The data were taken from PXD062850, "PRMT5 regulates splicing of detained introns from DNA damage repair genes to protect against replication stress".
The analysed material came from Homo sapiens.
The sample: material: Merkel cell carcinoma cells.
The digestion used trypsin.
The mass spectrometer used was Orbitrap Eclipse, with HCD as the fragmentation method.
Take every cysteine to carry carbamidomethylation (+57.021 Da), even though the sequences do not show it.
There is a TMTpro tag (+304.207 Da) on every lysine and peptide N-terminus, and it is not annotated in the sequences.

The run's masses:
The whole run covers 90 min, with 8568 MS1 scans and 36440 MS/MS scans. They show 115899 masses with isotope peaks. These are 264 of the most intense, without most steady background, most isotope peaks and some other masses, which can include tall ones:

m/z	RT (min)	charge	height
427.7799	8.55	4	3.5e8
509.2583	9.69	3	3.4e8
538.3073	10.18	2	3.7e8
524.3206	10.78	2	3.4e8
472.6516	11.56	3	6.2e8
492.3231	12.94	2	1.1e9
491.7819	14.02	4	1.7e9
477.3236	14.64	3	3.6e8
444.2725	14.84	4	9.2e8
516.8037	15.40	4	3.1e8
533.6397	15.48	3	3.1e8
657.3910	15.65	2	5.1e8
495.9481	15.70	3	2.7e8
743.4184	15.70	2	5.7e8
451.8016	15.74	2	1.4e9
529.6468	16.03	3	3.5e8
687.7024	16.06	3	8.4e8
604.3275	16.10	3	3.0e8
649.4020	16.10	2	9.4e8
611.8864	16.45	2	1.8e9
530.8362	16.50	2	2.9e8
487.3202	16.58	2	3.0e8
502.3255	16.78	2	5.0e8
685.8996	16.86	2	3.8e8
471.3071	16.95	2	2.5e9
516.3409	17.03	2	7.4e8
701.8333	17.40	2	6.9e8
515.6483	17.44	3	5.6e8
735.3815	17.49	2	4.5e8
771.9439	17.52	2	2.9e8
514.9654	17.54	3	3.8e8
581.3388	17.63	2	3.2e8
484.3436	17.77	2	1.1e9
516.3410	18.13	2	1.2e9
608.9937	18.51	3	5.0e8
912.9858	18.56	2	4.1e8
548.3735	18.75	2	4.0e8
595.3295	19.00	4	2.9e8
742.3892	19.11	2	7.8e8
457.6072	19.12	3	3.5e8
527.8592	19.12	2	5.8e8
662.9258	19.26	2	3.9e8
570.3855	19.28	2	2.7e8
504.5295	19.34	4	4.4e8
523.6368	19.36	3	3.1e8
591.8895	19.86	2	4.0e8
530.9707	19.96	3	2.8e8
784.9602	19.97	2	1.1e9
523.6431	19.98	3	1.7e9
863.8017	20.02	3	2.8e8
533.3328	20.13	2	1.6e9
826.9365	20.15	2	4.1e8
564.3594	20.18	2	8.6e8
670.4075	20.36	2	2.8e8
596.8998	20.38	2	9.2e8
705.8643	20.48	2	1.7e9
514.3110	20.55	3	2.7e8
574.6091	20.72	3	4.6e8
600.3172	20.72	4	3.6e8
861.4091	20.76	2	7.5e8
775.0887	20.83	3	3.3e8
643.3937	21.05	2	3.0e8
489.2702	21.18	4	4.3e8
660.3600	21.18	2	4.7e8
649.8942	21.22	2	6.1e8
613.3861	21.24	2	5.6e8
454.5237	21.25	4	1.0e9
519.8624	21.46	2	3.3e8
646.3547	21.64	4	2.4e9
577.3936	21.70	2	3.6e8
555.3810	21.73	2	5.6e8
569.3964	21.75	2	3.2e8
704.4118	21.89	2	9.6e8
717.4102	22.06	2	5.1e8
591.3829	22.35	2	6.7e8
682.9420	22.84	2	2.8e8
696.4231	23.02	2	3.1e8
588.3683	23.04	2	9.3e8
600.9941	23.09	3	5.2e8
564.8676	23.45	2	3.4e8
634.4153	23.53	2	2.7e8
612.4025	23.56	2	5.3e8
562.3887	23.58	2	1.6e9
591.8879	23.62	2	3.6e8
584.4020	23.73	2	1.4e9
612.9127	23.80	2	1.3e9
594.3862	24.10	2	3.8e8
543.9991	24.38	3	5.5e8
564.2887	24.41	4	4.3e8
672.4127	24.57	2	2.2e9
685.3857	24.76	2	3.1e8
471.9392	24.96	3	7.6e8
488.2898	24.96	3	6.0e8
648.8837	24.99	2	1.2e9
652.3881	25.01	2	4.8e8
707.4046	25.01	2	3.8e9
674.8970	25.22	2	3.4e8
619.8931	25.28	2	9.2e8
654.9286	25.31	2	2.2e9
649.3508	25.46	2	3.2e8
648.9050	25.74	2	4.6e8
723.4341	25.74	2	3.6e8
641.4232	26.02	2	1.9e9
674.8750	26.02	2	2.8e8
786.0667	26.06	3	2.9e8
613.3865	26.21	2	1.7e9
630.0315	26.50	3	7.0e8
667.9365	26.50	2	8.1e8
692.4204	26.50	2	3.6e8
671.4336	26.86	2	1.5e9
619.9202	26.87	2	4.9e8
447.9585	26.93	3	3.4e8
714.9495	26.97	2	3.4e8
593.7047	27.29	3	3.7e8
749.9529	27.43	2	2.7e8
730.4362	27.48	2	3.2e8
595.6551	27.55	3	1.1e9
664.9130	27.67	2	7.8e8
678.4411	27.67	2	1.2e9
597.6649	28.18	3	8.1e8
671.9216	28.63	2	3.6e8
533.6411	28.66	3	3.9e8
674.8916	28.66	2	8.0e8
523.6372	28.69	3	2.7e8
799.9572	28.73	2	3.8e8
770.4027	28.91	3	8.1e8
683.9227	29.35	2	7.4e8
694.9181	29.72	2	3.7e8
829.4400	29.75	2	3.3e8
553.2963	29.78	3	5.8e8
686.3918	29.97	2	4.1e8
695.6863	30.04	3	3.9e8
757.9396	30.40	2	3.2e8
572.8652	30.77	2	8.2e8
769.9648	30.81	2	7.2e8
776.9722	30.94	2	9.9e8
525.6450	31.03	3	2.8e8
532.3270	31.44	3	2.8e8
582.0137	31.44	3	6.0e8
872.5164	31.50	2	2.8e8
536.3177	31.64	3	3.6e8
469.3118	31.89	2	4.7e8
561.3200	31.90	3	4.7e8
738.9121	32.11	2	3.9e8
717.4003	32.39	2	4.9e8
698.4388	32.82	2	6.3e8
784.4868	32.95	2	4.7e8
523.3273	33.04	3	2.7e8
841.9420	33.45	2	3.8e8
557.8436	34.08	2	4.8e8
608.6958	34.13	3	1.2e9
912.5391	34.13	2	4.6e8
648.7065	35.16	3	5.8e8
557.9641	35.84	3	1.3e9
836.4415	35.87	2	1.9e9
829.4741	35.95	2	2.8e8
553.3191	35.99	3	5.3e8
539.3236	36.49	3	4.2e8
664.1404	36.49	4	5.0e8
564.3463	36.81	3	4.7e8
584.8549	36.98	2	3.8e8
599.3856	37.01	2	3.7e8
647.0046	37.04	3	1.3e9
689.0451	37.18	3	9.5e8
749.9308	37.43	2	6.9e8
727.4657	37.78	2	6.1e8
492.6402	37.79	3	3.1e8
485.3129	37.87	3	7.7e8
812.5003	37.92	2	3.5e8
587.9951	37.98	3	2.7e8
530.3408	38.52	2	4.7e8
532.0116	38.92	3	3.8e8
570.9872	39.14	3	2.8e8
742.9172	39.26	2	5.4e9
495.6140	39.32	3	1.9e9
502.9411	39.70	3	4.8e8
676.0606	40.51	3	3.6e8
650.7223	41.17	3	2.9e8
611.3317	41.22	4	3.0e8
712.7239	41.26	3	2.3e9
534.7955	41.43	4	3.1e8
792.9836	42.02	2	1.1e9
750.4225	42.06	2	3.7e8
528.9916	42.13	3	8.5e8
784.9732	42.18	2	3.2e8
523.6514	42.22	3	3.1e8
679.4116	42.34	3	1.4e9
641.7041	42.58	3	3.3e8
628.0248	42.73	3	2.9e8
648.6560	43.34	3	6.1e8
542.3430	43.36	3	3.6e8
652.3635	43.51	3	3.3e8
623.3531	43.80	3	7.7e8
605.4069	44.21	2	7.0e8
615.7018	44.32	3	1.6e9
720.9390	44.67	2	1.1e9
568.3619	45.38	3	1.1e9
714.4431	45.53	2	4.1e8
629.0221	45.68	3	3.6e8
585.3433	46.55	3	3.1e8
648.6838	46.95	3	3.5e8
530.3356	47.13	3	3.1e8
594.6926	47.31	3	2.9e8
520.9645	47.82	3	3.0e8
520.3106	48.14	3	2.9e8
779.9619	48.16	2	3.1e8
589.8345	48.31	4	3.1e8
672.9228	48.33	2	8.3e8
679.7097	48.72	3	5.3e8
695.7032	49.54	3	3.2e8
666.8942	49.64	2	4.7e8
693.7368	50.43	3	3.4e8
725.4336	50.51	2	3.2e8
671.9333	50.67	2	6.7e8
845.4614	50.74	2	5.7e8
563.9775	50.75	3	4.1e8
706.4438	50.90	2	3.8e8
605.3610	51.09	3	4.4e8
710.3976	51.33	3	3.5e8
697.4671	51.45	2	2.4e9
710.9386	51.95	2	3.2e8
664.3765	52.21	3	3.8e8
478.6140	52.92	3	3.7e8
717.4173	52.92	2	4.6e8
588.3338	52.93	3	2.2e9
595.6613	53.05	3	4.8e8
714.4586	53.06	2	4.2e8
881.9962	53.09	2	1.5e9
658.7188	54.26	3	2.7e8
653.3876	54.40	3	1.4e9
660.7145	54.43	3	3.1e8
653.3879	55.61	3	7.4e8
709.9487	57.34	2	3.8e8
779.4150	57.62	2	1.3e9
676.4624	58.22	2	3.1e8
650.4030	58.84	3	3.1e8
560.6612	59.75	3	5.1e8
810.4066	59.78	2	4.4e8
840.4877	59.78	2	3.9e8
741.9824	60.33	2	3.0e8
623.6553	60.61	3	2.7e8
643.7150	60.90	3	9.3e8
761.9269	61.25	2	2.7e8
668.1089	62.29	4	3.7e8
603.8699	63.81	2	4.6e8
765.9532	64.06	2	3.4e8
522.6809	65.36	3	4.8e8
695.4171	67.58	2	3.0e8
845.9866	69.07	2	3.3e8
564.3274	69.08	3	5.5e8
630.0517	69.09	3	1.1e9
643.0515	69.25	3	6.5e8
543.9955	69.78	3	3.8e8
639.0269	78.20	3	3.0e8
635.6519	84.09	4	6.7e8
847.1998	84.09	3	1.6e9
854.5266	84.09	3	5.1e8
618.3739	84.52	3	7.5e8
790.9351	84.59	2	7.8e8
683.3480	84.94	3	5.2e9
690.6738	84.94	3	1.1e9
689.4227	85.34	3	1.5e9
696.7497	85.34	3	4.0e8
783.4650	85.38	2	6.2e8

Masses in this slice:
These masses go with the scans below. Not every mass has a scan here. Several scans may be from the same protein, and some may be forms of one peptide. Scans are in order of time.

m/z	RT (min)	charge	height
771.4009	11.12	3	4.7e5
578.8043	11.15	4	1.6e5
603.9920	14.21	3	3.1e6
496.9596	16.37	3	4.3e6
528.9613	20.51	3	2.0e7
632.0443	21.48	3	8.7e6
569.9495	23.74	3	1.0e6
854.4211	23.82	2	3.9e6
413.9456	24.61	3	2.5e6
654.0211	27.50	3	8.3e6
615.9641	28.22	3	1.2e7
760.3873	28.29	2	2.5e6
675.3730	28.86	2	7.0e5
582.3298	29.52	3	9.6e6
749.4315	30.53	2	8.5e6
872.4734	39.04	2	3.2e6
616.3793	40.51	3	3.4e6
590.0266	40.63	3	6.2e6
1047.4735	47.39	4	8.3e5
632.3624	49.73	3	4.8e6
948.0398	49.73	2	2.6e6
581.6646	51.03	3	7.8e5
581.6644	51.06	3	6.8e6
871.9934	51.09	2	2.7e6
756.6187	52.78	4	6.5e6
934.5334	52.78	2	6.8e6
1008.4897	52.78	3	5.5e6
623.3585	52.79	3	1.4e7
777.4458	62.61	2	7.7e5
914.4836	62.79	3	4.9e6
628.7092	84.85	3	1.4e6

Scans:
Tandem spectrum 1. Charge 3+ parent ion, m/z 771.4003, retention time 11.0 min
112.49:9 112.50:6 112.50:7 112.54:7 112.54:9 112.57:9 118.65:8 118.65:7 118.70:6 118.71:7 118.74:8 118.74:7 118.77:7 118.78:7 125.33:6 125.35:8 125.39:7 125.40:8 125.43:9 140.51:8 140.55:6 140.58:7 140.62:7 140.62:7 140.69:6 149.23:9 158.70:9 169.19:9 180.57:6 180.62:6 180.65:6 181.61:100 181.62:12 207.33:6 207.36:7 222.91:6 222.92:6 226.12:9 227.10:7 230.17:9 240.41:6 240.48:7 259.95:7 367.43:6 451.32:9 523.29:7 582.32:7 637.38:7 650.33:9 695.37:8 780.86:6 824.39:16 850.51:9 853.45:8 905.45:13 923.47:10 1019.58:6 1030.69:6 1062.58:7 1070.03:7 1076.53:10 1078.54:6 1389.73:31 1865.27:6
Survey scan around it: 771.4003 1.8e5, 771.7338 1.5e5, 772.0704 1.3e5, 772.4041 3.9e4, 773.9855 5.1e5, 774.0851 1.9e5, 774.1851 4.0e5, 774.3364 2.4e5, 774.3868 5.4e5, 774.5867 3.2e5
Peptide candidates:
1. TEDSSVPETPDNERK | 99%
Fragment ions:
y9 1389.73
b5 824.39
b6-H2O 905.45
b6 923.47
y1 451.32
b3 650.33
y4 850.51
y9++ 695.37
y6-NH3++ 523.29
y6 1062.58
y7++ 582.32

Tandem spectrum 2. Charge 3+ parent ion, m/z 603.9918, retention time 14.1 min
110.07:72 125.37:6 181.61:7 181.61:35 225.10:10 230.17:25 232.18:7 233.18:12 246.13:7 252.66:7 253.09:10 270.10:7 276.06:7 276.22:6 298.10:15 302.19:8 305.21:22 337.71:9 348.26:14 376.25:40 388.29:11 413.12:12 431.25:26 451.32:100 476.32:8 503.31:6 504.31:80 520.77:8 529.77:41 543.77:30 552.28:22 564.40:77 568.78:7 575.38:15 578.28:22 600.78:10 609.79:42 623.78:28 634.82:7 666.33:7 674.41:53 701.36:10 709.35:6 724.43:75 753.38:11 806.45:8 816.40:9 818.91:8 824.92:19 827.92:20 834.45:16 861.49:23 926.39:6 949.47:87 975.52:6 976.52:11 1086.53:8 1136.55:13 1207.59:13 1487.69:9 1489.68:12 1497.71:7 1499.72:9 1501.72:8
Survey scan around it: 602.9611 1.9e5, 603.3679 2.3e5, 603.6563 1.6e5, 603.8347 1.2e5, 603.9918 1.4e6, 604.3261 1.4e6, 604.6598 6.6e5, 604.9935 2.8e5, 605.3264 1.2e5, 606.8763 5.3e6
Peptide candidates:
1. AQVACDHCLK | 99%
Fragment ions:
y1 451.32
b6 949.47
b2 504.31
y2 564.40
y3 724.43
immonium H 110.07
b4 674.41
b1 376.25
b7++ 543.77
b8++ 623.78
y4++ 431.25
y4 861.49
cleaved tag 305.21
b5 834.45
a3 575.38
int. HC 298.10
a1 348.26
y7 1207.59
y6 1136.55
int. CDH 413.12
y5 976.52
int. DH-CO 225.10
int. DH 253.09
b7 1086.53
a2 476.32
a5 806.45
int. HC-CO 270.10
y6++ 568.78
int. CD 276.06
y9-NH3++ 709.35

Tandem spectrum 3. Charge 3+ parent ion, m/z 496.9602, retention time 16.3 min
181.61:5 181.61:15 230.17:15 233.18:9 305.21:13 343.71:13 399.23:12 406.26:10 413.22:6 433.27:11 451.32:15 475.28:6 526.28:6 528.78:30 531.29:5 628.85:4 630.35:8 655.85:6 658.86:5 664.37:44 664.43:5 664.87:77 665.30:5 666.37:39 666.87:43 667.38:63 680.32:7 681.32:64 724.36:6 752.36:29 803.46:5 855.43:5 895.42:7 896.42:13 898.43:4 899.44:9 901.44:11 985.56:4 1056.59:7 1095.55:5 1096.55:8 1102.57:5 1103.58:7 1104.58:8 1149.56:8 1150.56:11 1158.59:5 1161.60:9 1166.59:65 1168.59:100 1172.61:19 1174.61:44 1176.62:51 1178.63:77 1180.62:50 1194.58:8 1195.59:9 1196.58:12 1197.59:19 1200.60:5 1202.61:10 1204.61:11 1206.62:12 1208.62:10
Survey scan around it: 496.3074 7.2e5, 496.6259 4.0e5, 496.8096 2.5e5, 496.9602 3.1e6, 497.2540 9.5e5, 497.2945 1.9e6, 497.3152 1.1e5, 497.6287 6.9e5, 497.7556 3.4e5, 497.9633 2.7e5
Peptide candidates: none found

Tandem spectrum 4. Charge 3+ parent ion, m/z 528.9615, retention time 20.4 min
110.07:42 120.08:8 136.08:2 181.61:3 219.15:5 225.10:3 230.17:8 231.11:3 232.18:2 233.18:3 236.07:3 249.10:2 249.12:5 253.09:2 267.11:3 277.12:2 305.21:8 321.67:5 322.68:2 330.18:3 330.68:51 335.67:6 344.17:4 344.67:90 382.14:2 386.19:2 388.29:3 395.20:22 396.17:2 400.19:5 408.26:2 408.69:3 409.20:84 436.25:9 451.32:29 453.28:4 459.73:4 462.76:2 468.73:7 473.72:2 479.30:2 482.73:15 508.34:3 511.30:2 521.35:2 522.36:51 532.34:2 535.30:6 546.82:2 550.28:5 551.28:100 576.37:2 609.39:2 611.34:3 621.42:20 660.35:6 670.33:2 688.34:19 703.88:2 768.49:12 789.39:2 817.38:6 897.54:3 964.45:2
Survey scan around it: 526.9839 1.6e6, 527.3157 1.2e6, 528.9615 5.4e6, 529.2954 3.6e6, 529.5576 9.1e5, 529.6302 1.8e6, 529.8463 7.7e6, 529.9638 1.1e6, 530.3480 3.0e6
Peptide candidates:
1. MDHEFVAK | 99%
Fragment ions:
b2 551.28
b3++ 344.67
b4++ 409.20
y2 522.36
immonium H 110.07
y1 451.32
y3 621.42
b3 688.34
b5++ 482.73
y4 768.49
b1 436.25
immonium F 120.08
cleaved tag 305.21
b4 817.38
a3 660.35
b3-H2O++ 335.67
int. EF-CO 249.12
b4-H2O++ 400.19
int. DH-CO 225.10
y5 897.54
int. HE 267.11
int. EF 277.12
int. DH 253.09
int. HE-H2O 249.10
a4 789.39
a1 408.26
b5 964.45
int. DHE 382.14
b5-H2O++ 473.72
b3-H2O 670.33

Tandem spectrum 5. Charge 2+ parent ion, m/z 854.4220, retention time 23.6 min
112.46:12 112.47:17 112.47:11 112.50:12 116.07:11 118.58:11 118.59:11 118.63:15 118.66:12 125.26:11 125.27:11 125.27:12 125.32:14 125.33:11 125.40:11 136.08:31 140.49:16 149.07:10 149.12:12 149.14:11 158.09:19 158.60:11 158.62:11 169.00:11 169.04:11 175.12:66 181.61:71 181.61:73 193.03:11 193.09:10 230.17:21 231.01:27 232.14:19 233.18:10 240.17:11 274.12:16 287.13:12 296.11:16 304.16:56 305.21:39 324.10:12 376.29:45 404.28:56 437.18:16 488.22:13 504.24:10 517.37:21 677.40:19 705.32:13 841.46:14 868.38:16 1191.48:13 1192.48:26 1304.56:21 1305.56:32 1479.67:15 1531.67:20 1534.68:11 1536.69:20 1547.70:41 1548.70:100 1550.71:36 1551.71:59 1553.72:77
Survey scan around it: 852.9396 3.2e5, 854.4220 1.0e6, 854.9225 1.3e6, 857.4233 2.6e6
Peptide candidates:
1. VLCYYGSQEER | 99%
Fragment ions:
y1 175.12
b1 404.28
y2 304.16
a1 376.29
cleaved tag 305.21
y10 iso1 1305.56
immonium Y 136.08
y10 1304.56
b2 517.37
b3 677.40
y1-NH3 158.09
y7 868.38
int. LCY 437.18
y6 705.32
y9 1191.48
y2-NH3 287.13

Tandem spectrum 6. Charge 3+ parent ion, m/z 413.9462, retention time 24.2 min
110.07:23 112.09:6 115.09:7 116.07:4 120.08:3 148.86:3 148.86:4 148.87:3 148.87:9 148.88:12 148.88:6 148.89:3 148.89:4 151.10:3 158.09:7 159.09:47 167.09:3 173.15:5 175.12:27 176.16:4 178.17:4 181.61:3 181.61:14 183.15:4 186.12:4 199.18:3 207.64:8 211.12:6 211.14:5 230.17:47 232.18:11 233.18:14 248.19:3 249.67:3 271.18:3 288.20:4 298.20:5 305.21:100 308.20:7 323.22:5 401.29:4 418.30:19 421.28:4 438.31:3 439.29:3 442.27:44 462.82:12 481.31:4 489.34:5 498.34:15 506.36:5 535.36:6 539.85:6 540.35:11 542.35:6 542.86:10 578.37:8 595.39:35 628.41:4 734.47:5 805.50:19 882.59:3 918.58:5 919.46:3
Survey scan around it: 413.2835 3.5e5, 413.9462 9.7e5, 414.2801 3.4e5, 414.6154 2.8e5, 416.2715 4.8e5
Peptide candidates:
1. LARPPLLR | 99%
Fragment ions:
cleaved tag 305.21
y5 595.39
y1 175.12
y7-NH3 805.50
b1 418.30
y4 498.34
y5-NH3 578.37
y1-NH3 158.09
int. PPL 308.20
immonium R-NH3 112.09
b3++ 323.22
b2 489.34
y5++ 298.20
y6-NH3 734.47
b3-NH3 628.41
int. PPLL 421.28
y4-NH3 481.31
y3 401.29
y2 288.20
y2-NH3 271.18
y4++ 249.67

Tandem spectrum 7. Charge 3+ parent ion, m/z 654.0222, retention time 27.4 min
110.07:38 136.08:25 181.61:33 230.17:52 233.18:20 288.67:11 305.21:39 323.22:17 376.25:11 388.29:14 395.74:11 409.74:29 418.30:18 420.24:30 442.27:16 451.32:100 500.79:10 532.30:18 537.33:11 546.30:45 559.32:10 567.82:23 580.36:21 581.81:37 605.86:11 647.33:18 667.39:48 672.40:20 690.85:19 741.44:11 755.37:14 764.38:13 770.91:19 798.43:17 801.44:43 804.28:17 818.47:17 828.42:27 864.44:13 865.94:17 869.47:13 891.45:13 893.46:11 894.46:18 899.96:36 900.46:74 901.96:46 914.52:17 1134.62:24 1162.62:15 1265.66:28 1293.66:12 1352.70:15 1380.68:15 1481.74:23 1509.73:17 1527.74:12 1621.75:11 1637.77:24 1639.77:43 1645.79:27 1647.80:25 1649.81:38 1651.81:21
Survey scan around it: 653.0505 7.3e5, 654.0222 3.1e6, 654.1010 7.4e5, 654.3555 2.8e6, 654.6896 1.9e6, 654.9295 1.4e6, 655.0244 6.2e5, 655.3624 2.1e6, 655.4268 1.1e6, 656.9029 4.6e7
Peptide candidates:
1. DRIELCAMSEK | 99%
Fragment ions:
y1 451.32
y3 667.39
b6++ 546.30
b4-NH3 801.44
cleaved tag 305.21
b7++ 581.81
b1 420.24
b4++ 409.74
a8 1265.66
a7 1134.62
a10 1481.74
y2 580.36
b3-NH3 672.40
b9++ 690.85
y10++ 770.91
b8++ 647.33
b4 818.47
b5-NH3 914.52
y4 798.43
b10 1509.73
b9 1380.68
b7 1162.62
a9 1352.70
b10++ 755.37
y5 869.47
b8 1293.66
b2++ 288.67
b2-NH3 559.32

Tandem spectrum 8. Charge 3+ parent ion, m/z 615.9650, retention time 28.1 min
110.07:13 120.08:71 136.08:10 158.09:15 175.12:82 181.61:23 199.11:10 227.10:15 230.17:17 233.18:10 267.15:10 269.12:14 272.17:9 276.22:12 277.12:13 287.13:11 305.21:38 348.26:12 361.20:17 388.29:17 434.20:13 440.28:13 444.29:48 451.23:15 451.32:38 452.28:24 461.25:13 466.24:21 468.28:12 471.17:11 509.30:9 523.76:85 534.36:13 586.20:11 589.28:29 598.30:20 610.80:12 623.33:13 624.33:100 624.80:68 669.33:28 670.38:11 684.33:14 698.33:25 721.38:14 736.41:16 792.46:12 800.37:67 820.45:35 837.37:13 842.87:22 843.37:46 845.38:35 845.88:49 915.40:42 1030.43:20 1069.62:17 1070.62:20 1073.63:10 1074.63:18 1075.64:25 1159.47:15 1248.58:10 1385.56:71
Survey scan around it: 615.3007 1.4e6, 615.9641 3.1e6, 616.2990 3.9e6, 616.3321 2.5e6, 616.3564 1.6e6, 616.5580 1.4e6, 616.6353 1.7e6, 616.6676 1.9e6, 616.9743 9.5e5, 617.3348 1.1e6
Peptide candidates:
1. RPEEDDMAFFER | 99%
Fragment ions:
b6++ 523.76
y1 175.12
immonium F 120.08
y11 1385.56
b8++ 624.80
y6 800.37
y7 915.40
cleaved tag 305.21
b7++ 589.28
y5 669.33
b9++ 698.33
b5++ 466.24
y4 598.30
y8 1030.43
y1-NH3 158.09
y3 451.23
int. PE 227.10
y9 1159.47
y3-NH3 434.20
int. FE 277.12
int. PEEDD 586.20
b3-NH3 670.38
int. PEED 471.17
y2-NH3 287.13
int. PE-CO 199.11
b8 1248.58

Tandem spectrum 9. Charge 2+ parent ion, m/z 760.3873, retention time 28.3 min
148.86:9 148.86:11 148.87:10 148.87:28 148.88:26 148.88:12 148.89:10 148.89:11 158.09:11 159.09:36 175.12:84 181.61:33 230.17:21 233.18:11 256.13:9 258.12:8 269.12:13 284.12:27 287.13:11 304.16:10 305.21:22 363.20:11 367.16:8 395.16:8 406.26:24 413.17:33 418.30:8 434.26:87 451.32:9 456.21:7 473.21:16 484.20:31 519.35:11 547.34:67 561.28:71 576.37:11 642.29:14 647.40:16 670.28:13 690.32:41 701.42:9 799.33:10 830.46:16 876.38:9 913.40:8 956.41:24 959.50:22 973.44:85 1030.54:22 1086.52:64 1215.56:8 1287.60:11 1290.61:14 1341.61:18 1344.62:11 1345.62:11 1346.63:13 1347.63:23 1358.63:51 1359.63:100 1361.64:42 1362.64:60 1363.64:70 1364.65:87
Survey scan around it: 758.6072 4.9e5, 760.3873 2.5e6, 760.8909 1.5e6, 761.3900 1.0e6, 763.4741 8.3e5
Peptide candidates:
1. ELPGEEAWER | 99%
Fragment ions:
b1 434.26
y8 973.44
y1 175.12
y4 561.28
b2 547.34
y9 1086.52
y5 690.32
immonium W 159.09
int. PGEE 413.17
int. PGEEA 484.20
int. PGE 284.12
y8-NH3 956.41
a1 406.26
cleaved tag 305.21
b6 959.50
b7 1030.54
y3-NH3 473.21
b5 830.46
int. PGEEAW 670.28
a2 519.35
y2-NH3 287.13
y1-NH3 158.09
y2 304.16
y7 876.38
b4 701.42
int. AW 258.12

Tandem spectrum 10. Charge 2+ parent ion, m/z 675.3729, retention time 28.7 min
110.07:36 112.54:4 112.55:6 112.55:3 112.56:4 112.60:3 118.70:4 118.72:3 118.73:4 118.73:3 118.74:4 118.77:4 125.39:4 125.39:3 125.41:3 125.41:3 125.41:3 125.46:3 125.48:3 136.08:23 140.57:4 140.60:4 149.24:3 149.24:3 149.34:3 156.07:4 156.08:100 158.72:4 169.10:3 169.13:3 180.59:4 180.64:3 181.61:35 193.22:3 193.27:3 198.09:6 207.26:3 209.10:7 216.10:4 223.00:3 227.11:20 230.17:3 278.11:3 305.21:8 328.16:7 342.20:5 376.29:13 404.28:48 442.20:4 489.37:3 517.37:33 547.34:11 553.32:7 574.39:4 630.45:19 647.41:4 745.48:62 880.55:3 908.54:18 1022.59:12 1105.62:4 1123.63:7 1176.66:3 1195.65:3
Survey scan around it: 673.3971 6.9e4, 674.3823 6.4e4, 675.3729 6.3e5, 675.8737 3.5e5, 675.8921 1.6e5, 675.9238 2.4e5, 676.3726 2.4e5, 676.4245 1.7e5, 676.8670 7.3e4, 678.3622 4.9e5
Peptide candidates:
1. VILDYNTAH | 99%
Fragment ions:
y1 156.08
b4 745.48
b1 404.28
immonium H 110.07
b2 517.37
immonium Y 136.08
y2 227.11
b3 630.45
b5 908.54
a1 376.29
b6 1022.59
cleaved tag 305.21
y3 328.16
b7 1123.63
y2-H2O 209.10
int. NT-H2O 198.09
int. ILD 342.20
y4 442.20
b7-H2O 1105.62
int. NT 216.10
a5 880.55
int. YN 278.11
b8-H2O 1176.66
a2 489.37

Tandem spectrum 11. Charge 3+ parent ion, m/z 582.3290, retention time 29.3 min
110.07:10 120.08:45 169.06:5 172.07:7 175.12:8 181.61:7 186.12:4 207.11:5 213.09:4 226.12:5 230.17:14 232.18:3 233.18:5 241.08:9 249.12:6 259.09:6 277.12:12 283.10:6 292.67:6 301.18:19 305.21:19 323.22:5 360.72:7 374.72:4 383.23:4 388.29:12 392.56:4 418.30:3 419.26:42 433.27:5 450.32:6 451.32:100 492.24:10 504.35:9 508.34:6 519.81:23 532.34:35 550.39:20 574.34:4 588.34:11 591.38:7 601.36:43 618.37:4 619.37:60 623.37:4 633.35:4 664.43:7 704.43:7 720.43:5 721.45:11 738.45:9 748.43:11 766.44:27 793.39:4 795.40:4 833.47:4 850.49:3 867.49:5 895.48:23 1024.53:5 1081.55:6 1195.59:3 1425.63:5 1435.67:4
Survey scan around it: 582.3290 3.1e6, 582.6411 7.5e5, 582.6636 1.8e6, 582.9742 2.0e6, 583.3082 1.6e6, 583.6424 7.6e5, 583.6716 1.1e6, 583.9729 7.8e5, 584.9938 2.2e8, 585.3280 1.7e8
Peptide candidates:
1. NLSFEEGNVK | 99%
Fragment ions:
y1 451.32
b3 619.37
immonium F 120.08
b3-H2O 601.36
b1 419.26
b2 532.34
b4 766.44
b5 895.48
y2 550.39
cleaved tag 305.21
int. FE 277.12
b4-H2O 748.43
y4 721.45
a2 504.35
int. EE-H2O 241.08
a4 738.45
y4-NH3 704.43
y3 664.43
a3 591.38
int. GN 172.07
b7 1081.55
int. EE 259.09
int. FE-CO 249.12
a5 867.49
b6 1024.53
y5-NH3 833.47
b8 1195.59
y5 850.49

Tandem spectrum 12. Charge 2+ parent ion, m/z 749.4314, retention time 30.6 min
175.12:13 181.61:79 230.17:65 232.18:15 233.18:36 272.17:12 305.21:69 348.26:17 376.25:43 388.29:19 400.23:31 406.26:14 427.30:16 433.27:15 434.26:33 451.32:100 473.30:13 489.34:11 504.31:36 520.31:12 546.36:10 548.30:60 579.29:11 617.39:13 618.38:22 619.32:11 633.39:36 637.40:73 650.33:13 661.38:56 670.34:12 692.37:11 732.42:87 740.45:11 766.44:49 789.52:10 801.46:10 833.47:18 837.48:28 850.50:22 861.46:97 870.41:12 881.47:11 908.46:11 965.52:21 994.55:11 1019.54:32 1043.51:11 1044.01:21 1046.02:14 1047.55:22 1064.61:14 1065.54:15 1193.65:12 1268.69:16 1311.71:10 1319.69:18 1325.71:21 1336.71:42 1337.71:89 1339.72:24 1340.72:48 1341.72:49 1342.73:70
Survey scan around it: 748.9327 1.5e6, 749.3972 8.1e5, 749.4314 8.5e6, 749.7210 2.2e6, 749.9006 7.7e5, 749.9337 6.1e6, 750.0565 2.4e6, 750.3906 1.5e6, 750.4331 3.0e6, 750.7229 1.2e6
Peptide candidates:
1. AQLDEWK | 70%
2. ENIAEWK | 15%
The evidence is split between these peptides.
Fragment ions, assuming the first:
y1 451.32
b5 861.46
b4 732.42
y2 637.40
cleaved tag 305.21
y3 766.44
b1 376.25
b2 504.31
b6 1047.55
a5 833.47
a1 348.26
b3 617.39
y5 994.55
y4 881.47

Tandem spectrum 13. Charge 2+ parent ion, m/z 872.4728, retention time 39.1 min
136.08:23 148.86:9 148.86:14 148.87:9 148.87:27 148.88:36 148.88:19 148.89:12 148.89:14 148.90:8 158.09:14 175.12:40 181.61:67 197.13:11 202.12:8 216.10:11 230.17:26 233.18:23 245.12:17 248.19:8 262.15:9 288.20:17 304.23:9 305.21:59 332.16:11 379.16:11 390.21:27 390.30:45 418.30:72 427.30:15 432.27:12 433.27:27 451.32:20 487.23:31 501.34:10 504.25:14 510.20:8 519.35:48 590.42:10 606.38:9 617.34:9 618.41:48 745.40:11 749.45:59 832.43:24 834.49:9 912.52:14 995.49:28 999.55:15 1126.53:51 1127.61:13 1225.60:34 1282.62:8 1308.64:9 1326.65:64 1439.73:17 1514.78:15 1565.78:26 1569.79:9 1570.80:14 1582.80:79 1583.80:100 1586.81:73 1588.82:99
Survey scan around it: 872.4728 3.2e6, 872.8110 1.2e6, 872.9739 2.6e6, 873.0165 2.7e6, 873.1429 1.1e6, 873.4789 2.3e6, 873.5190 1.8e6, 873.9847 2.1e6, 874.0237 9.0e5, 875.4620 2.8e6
Peptide candidates:
1. LTVMYSQINGASR | 99%
Fragment ions:
b1 418.30
y12 1326.65
cleaved tag 305.21
b4 749.45
y10 1126.53
b3 618.41
b2 519.35
a1 390.30
y1 175.12
y11 1225.60
y5-NH3 487.23
y9 995.49
y4 390.21
y8 832.43
immonium Y 136.08
y2-NH3 245.12
b6 999.55
y5 504.25
y1-NH3 158.09
b5 912.52
b7 1127.61
int. TVM 332.16
int. SQ 216.10
int. YSQ 379.16
y7 745.40
b2-H2O 501.34
a3 590.42
y12-H2O 1308.64
y6 617.34
y2 262.15
int. MYSQ 510.20

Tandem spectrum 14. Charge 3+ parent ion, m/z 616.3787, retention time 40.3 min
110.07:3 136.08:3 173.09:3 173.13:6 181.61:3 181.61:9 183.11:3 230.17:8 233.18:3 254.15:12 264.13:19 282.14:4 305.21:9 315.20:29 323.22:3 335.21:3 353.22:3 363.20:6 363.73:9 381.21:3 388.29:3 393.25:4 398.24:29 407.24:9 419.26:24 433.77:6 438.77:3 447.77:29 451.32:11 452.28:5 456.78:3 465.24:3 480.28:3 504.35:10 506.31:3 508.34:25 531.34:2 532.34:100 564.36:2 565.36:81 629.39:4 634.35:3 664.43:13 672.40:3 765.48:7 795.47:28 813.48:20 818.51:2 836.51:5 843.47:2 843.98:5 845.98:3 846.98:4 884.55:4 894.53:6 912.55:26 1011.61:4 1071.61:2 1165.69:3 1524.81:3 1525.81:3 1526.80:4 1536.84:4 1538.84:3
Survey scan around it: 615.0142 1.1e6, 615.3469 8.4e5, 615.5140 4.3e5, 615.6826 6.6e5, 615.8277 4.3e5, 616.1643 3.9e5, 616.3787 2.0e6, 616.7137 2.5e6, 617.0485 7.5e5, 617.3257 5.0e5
Peptide candidates:
1. NLPPSVVATVGGK | 99%
Fragment ions:
b2 532.34
y3 565.36
b5-H2O 795.47
b6 912.55
y2 508.34
b1 419.26
b5 813.48
int. PPS-H2O 264.13
y4 664.43
y1 451.32
a2 504.35
cleaved tag 305.21
y5 765.48
b6-H2O 894.53
y6 836.51
int. PPS 282.14
a6 884.55
b3 629.39
b7 1011.61
int. PPSVV 480.28
int. PPSV 381.21
b9-H2O 1165.69
int. AT 173.09
y6-H2O 818.51

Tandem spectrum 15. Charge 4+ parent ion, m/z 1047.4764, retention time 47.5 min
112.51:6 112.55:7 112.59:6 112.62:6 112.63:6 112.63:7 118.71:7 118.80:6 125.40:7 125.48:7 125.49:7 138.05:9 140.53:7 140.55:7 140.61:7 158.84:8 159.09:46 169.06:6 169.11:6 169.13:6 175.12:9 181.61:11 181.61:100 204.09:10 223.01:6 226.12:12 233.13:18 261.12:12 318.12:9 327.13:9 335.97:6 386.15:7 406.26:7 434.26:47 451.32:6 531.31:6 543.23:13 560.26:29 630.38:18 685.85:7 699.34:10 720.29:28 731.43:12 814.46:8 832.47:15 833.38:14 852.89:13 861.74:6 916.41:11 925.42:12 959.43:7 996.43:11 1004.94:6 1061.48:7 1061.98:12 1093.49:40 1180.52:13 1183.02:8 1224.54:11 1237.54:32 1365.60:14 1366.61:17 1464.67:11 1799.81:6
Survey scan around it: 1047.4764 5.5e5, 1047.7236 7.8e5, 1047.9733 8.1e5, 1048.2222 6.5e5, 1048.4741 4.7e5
Peptide candidates:
1. EPVTTPCGHNFCGSCLNETWAVQGSPYLCPQCR | 99%
Fragment ions:
b1 434.26
immonium W 159.09
y8 1093.49
y10 1237.54
y4 560.26
y5 720.29
int. PY-CO 233.13
b3 630.38
y11 iso1 1366.61
b5 832.47
y6 833.38
y11 1365.60
y4-NH3 543.23
y9 1180.52
b12++ 852.89
b16++ iso1 1061.98
b4 731.43
int. PQ 226.12
int. PY 261.12
b14-NH3++ 916.41
y7 996.43
y12 1464.67
b19-H2O++ 1224.54
b10++ 699.34
y1 175.12
y2-NH3 318.12
b5-H2O 814.46
b18++ 1183.02
b16++ 1061.48
a1 406.26
int. CPQ 386.15
b15++ 1004.94
b2 531.31

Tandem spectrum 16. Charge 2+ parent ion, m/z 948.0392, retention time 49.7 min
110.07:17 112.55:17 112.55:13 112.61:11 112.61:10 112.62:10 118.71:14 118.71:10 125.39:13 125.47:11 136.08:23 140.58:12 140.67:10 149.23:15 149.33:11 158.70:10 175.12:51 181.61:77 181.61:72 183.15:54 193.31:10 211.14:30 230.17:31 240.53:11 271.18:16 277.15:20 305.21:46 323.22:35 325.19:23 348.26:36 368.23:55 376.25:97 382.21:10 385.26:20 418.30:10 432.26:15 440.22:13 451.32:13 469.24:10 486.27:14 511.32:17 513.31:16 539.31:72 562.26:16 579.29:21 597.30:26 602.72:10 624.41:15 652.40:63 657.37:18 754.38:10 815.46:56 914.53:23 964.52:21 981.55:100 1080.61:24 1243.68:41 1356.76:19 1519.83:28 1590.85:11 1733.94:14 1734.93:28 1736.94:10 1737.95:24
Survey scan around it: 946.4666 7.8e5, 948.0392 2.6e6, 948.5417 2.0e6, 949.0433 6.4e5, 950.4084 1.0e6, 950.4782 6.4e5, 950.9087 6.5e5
Peptide candidates:
1. AYLYVPLNGSQPIR | 99%
Fragment ions:
y9 981.55
b1 376.25
b2 539.31
b3 652.40
b4 815.46
y3-NH3 368.23
int. PL-CO 183.15
y1 175.12
cleaved tag 305.21
y11 1243.68
a1 348.26
int. PL 211.14
y13 1519.83
int. PLNGSQ 597.30
y10 1080.61
int. PLN 325.19
immonium Y 136.08
b5 914.53
y9-NH3 964.52
y3 385.26
int. YL 277.15
y12 1356.76
y6 657.37
a2 511.32
y2-NH3 271.18
y4 513.31
a3 624.41
int. YLY 440.22
b12-NH3 1590.85
int. PLNG 382.21
y7-NH3 754.38
int. PLNGS 469.24

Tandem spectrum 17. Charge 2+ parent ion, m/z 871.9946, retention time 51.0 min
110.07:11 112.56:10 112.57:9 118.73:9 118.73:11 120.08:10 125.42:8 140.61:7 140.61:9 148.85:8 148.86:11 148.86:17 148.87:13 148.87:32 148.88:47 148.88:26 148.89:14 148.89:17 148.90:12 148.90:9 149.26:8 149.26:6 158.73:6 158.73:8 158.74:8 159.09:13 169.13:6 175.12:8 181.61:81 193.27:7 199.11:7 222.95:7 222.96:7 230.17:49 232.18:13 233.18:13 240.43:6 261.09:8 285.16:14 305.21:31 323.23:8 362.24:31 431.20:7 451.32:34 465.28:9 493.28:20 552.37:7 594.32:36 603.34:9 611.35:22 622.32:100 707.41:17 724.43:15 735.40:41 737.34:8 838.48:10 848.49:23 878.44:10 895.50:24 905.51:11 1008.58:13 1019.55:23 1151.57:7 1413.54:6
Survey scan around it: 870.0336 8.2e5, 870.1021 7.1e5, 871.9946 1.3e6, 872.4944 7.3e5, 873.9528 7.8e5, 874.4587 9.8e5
Peptide candidates:
1. GMEILGNLCK | 99%
Fragment ions:
b3 622.32
b4 735.40
a3 594.32
y1 451.32
b1 362.24
cleaved tag 305.21
y5 895.50
b7 1019.55
b5 848.49
y2 611.35
b2 493.28
y3-NH3 707.41
y3 724.43
int. LGN 285.16
y6 1008.58
b6 905.51
y4 838.48
a2 465.28

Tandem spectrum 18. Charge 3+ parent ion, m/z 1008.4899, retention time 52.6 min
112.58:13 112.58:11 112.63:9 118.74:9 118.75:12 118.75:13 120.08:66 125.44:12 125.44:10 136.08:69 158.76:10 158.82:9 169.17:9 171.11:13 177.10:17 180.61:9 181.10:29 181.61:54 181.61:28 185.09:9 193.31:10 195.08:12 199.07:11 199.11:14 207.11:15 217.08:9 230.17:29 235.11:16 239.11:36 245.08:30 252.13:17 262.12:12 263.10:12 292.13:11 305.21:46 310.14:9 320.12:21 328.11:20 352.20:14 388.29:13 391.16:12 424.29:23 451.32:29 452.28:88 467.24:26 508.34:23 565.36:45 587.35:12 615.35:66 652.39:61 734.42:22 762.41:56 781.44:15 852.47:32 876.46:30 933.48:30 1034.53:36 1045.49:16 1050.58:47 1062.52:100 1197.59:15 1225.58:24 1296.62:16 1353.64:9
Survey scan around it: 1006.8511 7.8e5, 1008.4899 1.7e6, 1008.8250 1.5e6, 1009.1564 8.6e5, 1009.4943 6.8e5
Peptide candidates:
1. FYFNGEYAGFDETQPTAESGGK | 99%
Fragment ions:
b6 1062.52
b1 452.28
immonium Y 136.08
b2 615.35
immonium F 120.08
y4 652.39
b3 762.41
y8 1050.58
cleaved tag 305.21
y3 565.36
a6 1034.53
y6 852.47
b5 933.48
int. DE 245.08
b4 876.46
y1 451.32
int. PT-H2O 181.10
b7 1225.58
y2 508.34
a1 424.29
a3 734.42
int. GFD 320.12
b8 1296.62
int. YA 235.11
b6-NH3 1045.49
a7 1197.59
y5 781.44
int. YA-CO 207.11
int. PT 199.11
int. PT-CO 171.11
a2 587.35
int. AGFD 391.16
int. FN 262.12
int. FD 263.10
int. YAG 292.13
int. ES-H2O 199.07
int. ES 217.08
b9 1353.64

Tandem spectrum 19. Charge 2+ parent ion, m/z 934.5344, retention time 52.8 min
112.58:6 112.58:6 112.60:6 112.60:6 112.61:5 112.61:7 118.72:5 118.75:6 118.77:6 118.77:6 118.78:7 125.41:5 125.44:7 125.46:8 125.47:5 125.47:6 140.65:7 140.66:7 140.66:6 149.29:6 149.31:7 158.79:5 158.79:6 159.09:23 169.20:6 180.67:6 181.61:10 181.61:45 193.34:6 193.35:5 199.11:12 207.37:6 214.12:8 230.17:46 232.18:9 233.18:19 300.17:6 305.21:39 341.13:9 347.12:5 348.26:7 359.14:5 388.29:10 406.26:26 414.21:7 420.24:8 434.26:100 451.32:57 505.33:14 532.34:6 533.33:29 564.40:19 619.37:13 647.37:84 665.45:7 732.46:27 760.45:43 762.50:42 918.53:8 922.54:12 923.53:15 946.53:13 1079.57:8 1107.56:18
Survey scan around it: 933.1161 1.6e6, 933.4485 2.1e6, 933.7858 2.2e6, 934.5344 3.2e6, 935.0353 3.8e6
Peptide candidates:
1. EVNLWCPTLK | 99%
Fragment ions:
b1 434.26
b3 647.37
y1 451.32
b4 760.45
y4 762.50
cleaved tag 305.21
b2 533.33
a4 732.46
a1 406.26
immonium W 159.09
y2 564.40
a2 505.33
a3 619.37
b5 946.53
int. PT 199.11
y5 922.54
int. CPT-H2O 341.13
int. VN 214.12
a5 918.53
y3 665.45
int. NLW 414.21
int. LW 300.17
int. WC 347.12
int. CPT 359.14

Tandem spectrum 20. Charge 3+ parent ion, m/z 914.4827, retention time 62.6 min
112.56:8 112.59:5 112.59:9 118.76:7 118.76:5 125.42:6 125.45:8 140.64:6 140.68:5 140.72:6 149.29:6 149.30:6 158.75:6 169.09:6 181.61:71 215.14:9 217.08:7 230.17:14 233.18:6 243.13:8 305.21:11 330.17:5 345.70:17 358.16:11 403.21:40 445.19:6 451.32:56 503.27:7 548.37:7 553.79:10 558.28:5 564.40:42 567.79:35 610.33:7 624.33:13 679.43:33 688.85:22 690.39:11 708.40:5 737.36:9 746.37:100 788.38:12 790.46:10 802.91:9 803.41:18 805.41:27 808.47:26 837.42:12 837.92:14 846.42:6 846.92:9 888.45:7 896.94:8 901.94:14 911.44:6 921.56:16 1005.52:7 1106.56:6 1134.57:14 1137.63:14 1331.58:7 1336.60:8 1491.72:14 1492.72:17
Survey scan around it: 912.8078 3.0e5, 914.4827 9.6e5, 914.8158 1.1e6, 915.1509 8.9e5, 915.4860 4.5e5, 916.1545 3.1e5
Peptide candidates:
1. RNDDISELEDLSELEDLK | 99%
Fragment ions:
b10++ 746.37
y1 451.32
y2 564.40
b4++ 403.21
b7++ 567.79
y3 679.43
b4 805.41
y4 808.47
b9++ 688.85
b10 iso1 1492.72
b3++ 345.70
y5 921.56
b7 1134.57
b13-H2O++ 901.94
b12-H2O++ iso1 837.92
b10 1491.72
y7 1137.63
b8++ 624.33
b12-H2O++ 837.42
b4-NH3 788.38
b3 690.39
int. LED 358.16
cleaved tag 305.21
y4-H2O 790.46
b10-H2O++ 737.36
b12++ iso1 846.92
int. EL-CO 215.14
b11++ 802.91
int. EL 243.13
int. SE 217.08
b6 1005.52
b6++ 503.27
int. DISE 445.19
b12++ 846.42
int. ISE 330.17

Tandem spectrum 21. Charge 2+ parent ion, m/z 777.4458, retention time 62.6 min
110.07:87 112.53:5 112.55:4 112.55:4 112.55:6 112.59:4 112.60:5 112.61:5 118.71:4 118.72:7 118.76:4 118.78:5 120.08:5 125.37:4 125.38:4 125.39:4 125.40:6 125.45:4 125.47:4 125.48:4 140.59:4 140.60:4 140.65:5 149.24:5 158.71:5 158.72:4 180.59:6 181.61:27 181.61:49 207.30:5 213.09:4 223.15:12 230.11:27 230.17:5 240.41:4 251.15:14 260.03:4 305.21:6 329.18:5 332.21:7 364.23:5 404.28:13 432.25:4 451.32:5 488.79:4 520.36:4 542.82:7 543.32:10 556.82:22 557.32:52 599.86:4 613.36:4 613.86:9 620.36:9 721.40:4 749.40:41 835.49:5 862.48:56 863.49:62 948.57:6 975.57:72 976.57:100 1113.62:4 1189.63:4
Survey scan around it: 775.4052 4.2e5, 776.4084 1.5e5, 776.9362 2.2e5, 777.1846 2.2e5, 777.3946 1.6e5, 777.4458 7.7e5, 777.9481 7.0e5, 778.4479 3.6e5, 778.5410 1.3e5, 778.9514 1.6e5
Peptide candidates:
1. VTDEILHLVPN | 99%
Fragment ions:
immonium H 110.07
b6 975.57
b5 iso1 863.49
b5 862.48
b4 749.40
y2 230.11
b7++ 556.82
b1 404.28
b3 620.36
cleaved tag 305.21
int. ILH 364.23
y3 329.18
y2-NH3 213.09
a4 721.40
b8++ 613.36

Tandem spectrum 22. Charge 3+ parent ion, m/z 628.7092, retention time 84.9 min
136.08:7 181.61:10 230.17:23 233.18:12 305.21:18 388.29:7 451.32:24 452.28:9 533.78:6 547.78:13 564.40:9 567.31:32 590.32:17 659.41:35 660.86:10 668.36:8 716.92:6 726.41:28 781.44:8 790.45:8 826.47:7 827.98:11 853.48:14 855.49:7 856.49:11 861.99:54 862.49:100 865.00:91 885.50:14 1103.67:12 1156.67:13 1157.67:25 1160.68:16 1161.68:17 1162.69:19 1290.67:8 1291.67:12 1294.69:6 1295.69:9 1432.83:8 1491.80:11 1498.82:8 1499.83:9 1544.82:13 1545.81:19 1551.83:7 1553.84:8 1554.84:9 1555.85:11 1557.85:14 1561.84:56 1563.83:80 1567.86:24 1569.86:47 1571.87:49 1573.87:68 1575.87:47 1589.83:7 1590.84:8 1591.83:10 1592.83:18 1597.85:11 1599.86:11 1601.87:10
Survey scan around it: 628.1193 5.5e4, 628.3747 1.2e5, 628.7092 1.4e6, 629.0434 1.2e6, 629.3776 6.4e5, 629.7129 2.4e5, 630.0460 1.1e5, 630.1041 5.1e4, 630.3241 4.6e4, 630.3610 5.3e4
Peptide candidates: no peptide assigned

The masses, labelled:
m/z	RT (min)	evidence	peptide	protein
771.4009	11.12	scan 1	TEDSSVPETPDNERK	SMARCAD1
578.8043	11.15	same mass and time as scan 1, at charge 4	TEDSSVPETPDNERK	SMARCAD1
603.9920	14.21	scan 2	AQVACDHCLK	TRIM25
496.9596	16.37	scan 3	unknown	-
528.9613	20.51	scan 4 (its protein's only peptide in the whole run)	MDHEFVAK	MED18 (rests on one peptide)
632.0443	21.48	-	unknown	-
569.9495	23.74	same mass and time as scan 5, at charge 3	VLCYYGSQEER	SMARCAD1
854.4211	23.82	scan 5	VLCYYGSQEER	SMARCAD1
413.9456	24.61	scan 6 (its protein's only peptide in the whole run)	LARPPLLR	DXO (rests on one peptide)
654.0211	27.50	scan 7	DRIELCAMSEK	SMARCAD1
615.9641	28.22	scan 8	RPEEDDMAFFER	FAM221A
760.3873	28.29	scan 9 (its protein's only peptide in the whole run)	ELPGEEAWER	KHNYN (rests on one peptide)
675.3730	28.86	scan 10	VILDYNTAH	TRIM25
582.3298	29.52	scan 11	NLSFEEGNVK	ARID2
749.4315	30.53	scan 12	AQLDEWK (uncertain)	RBM25, if the peptide is right
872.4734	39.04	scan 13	LTVMYSQINGASR	TRIM25
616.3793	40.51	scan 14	NLPPSVVATVGGK	PAPOLG
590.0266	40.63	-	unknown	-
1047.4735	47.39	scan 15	EPVTTPCGHNFCGSCLNETWAVQGSPYLCPQCR	TRIM25
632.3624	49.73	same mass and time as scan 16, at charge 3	AYLYVPLNGSQPIR	FAM221A
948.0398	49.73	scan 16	AYLYVPLNGSQPIR	FAM221A
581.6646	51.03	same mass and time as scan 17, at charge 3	GMEILGNLCK	ARID2
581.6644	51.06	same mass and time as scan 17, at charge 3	GMEILGNLCK	ARID2
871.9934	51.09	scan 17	GMEILGNLCK	ARID2
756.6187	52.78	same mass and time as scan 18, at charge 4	FYFNGEYAGFDETQPTAESGGK	PSPH
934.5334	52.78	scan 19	EVNLWCPTLK	SMARCAD1
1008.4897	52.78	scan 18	FYFNGEYAGFDETQPTAESGGK	PSPH
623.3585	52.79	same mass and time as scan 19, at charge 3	EVNLWCPTLK	SMARCAD1
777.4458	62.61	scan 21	VTDEILHLVPN	PAPOLG (or a close relative)
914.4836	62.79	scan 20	RNDDISELEDLSELEDLK	SMARCAD1
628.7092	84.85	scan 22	unknown	-

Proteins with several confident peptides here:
- Scans 1, 5, 7, 19 and 20: 5 peptides of SWI/SNF-related matrix-associated actin-dependent regulator of chromatin subfamily A containing DEAD/H box 1 (SMARCAD1, Q9H4L7). These scans cover residues 63-77, 141-158, 563-583 and 736-746 of its 1026 residues.
- Scans 2, 10, 13 and 15: 4 peptides of E3 ubiquitin/ISG15 ligase TRIM25 (TRIM25, Q14258). These scans cover residues 22-54, 103-112, 206-218 and 459-467 of its 630 residues.
- Scans 8 and 16: 2 peptides of Protein FAM221A (FAM221A, A4D161). These scans cover residues 110-123 and 260-271 of its 298 residues.
- Scans 11 and 17: 2 peptides of AT-rich interactive domain-containing protein 2 (ARID2, Q68CP9). These scans cover residues 295-304 and 374-383 of its 1835 residues.
- Scans 14 and 21: 2 peptides of Poly(A) polymerase gamma (PAPOLG, Q9BWT3). These scans cover residues 83-95 and 205-215 of its 736 residues. 1 of the peptides could also come from a close relative.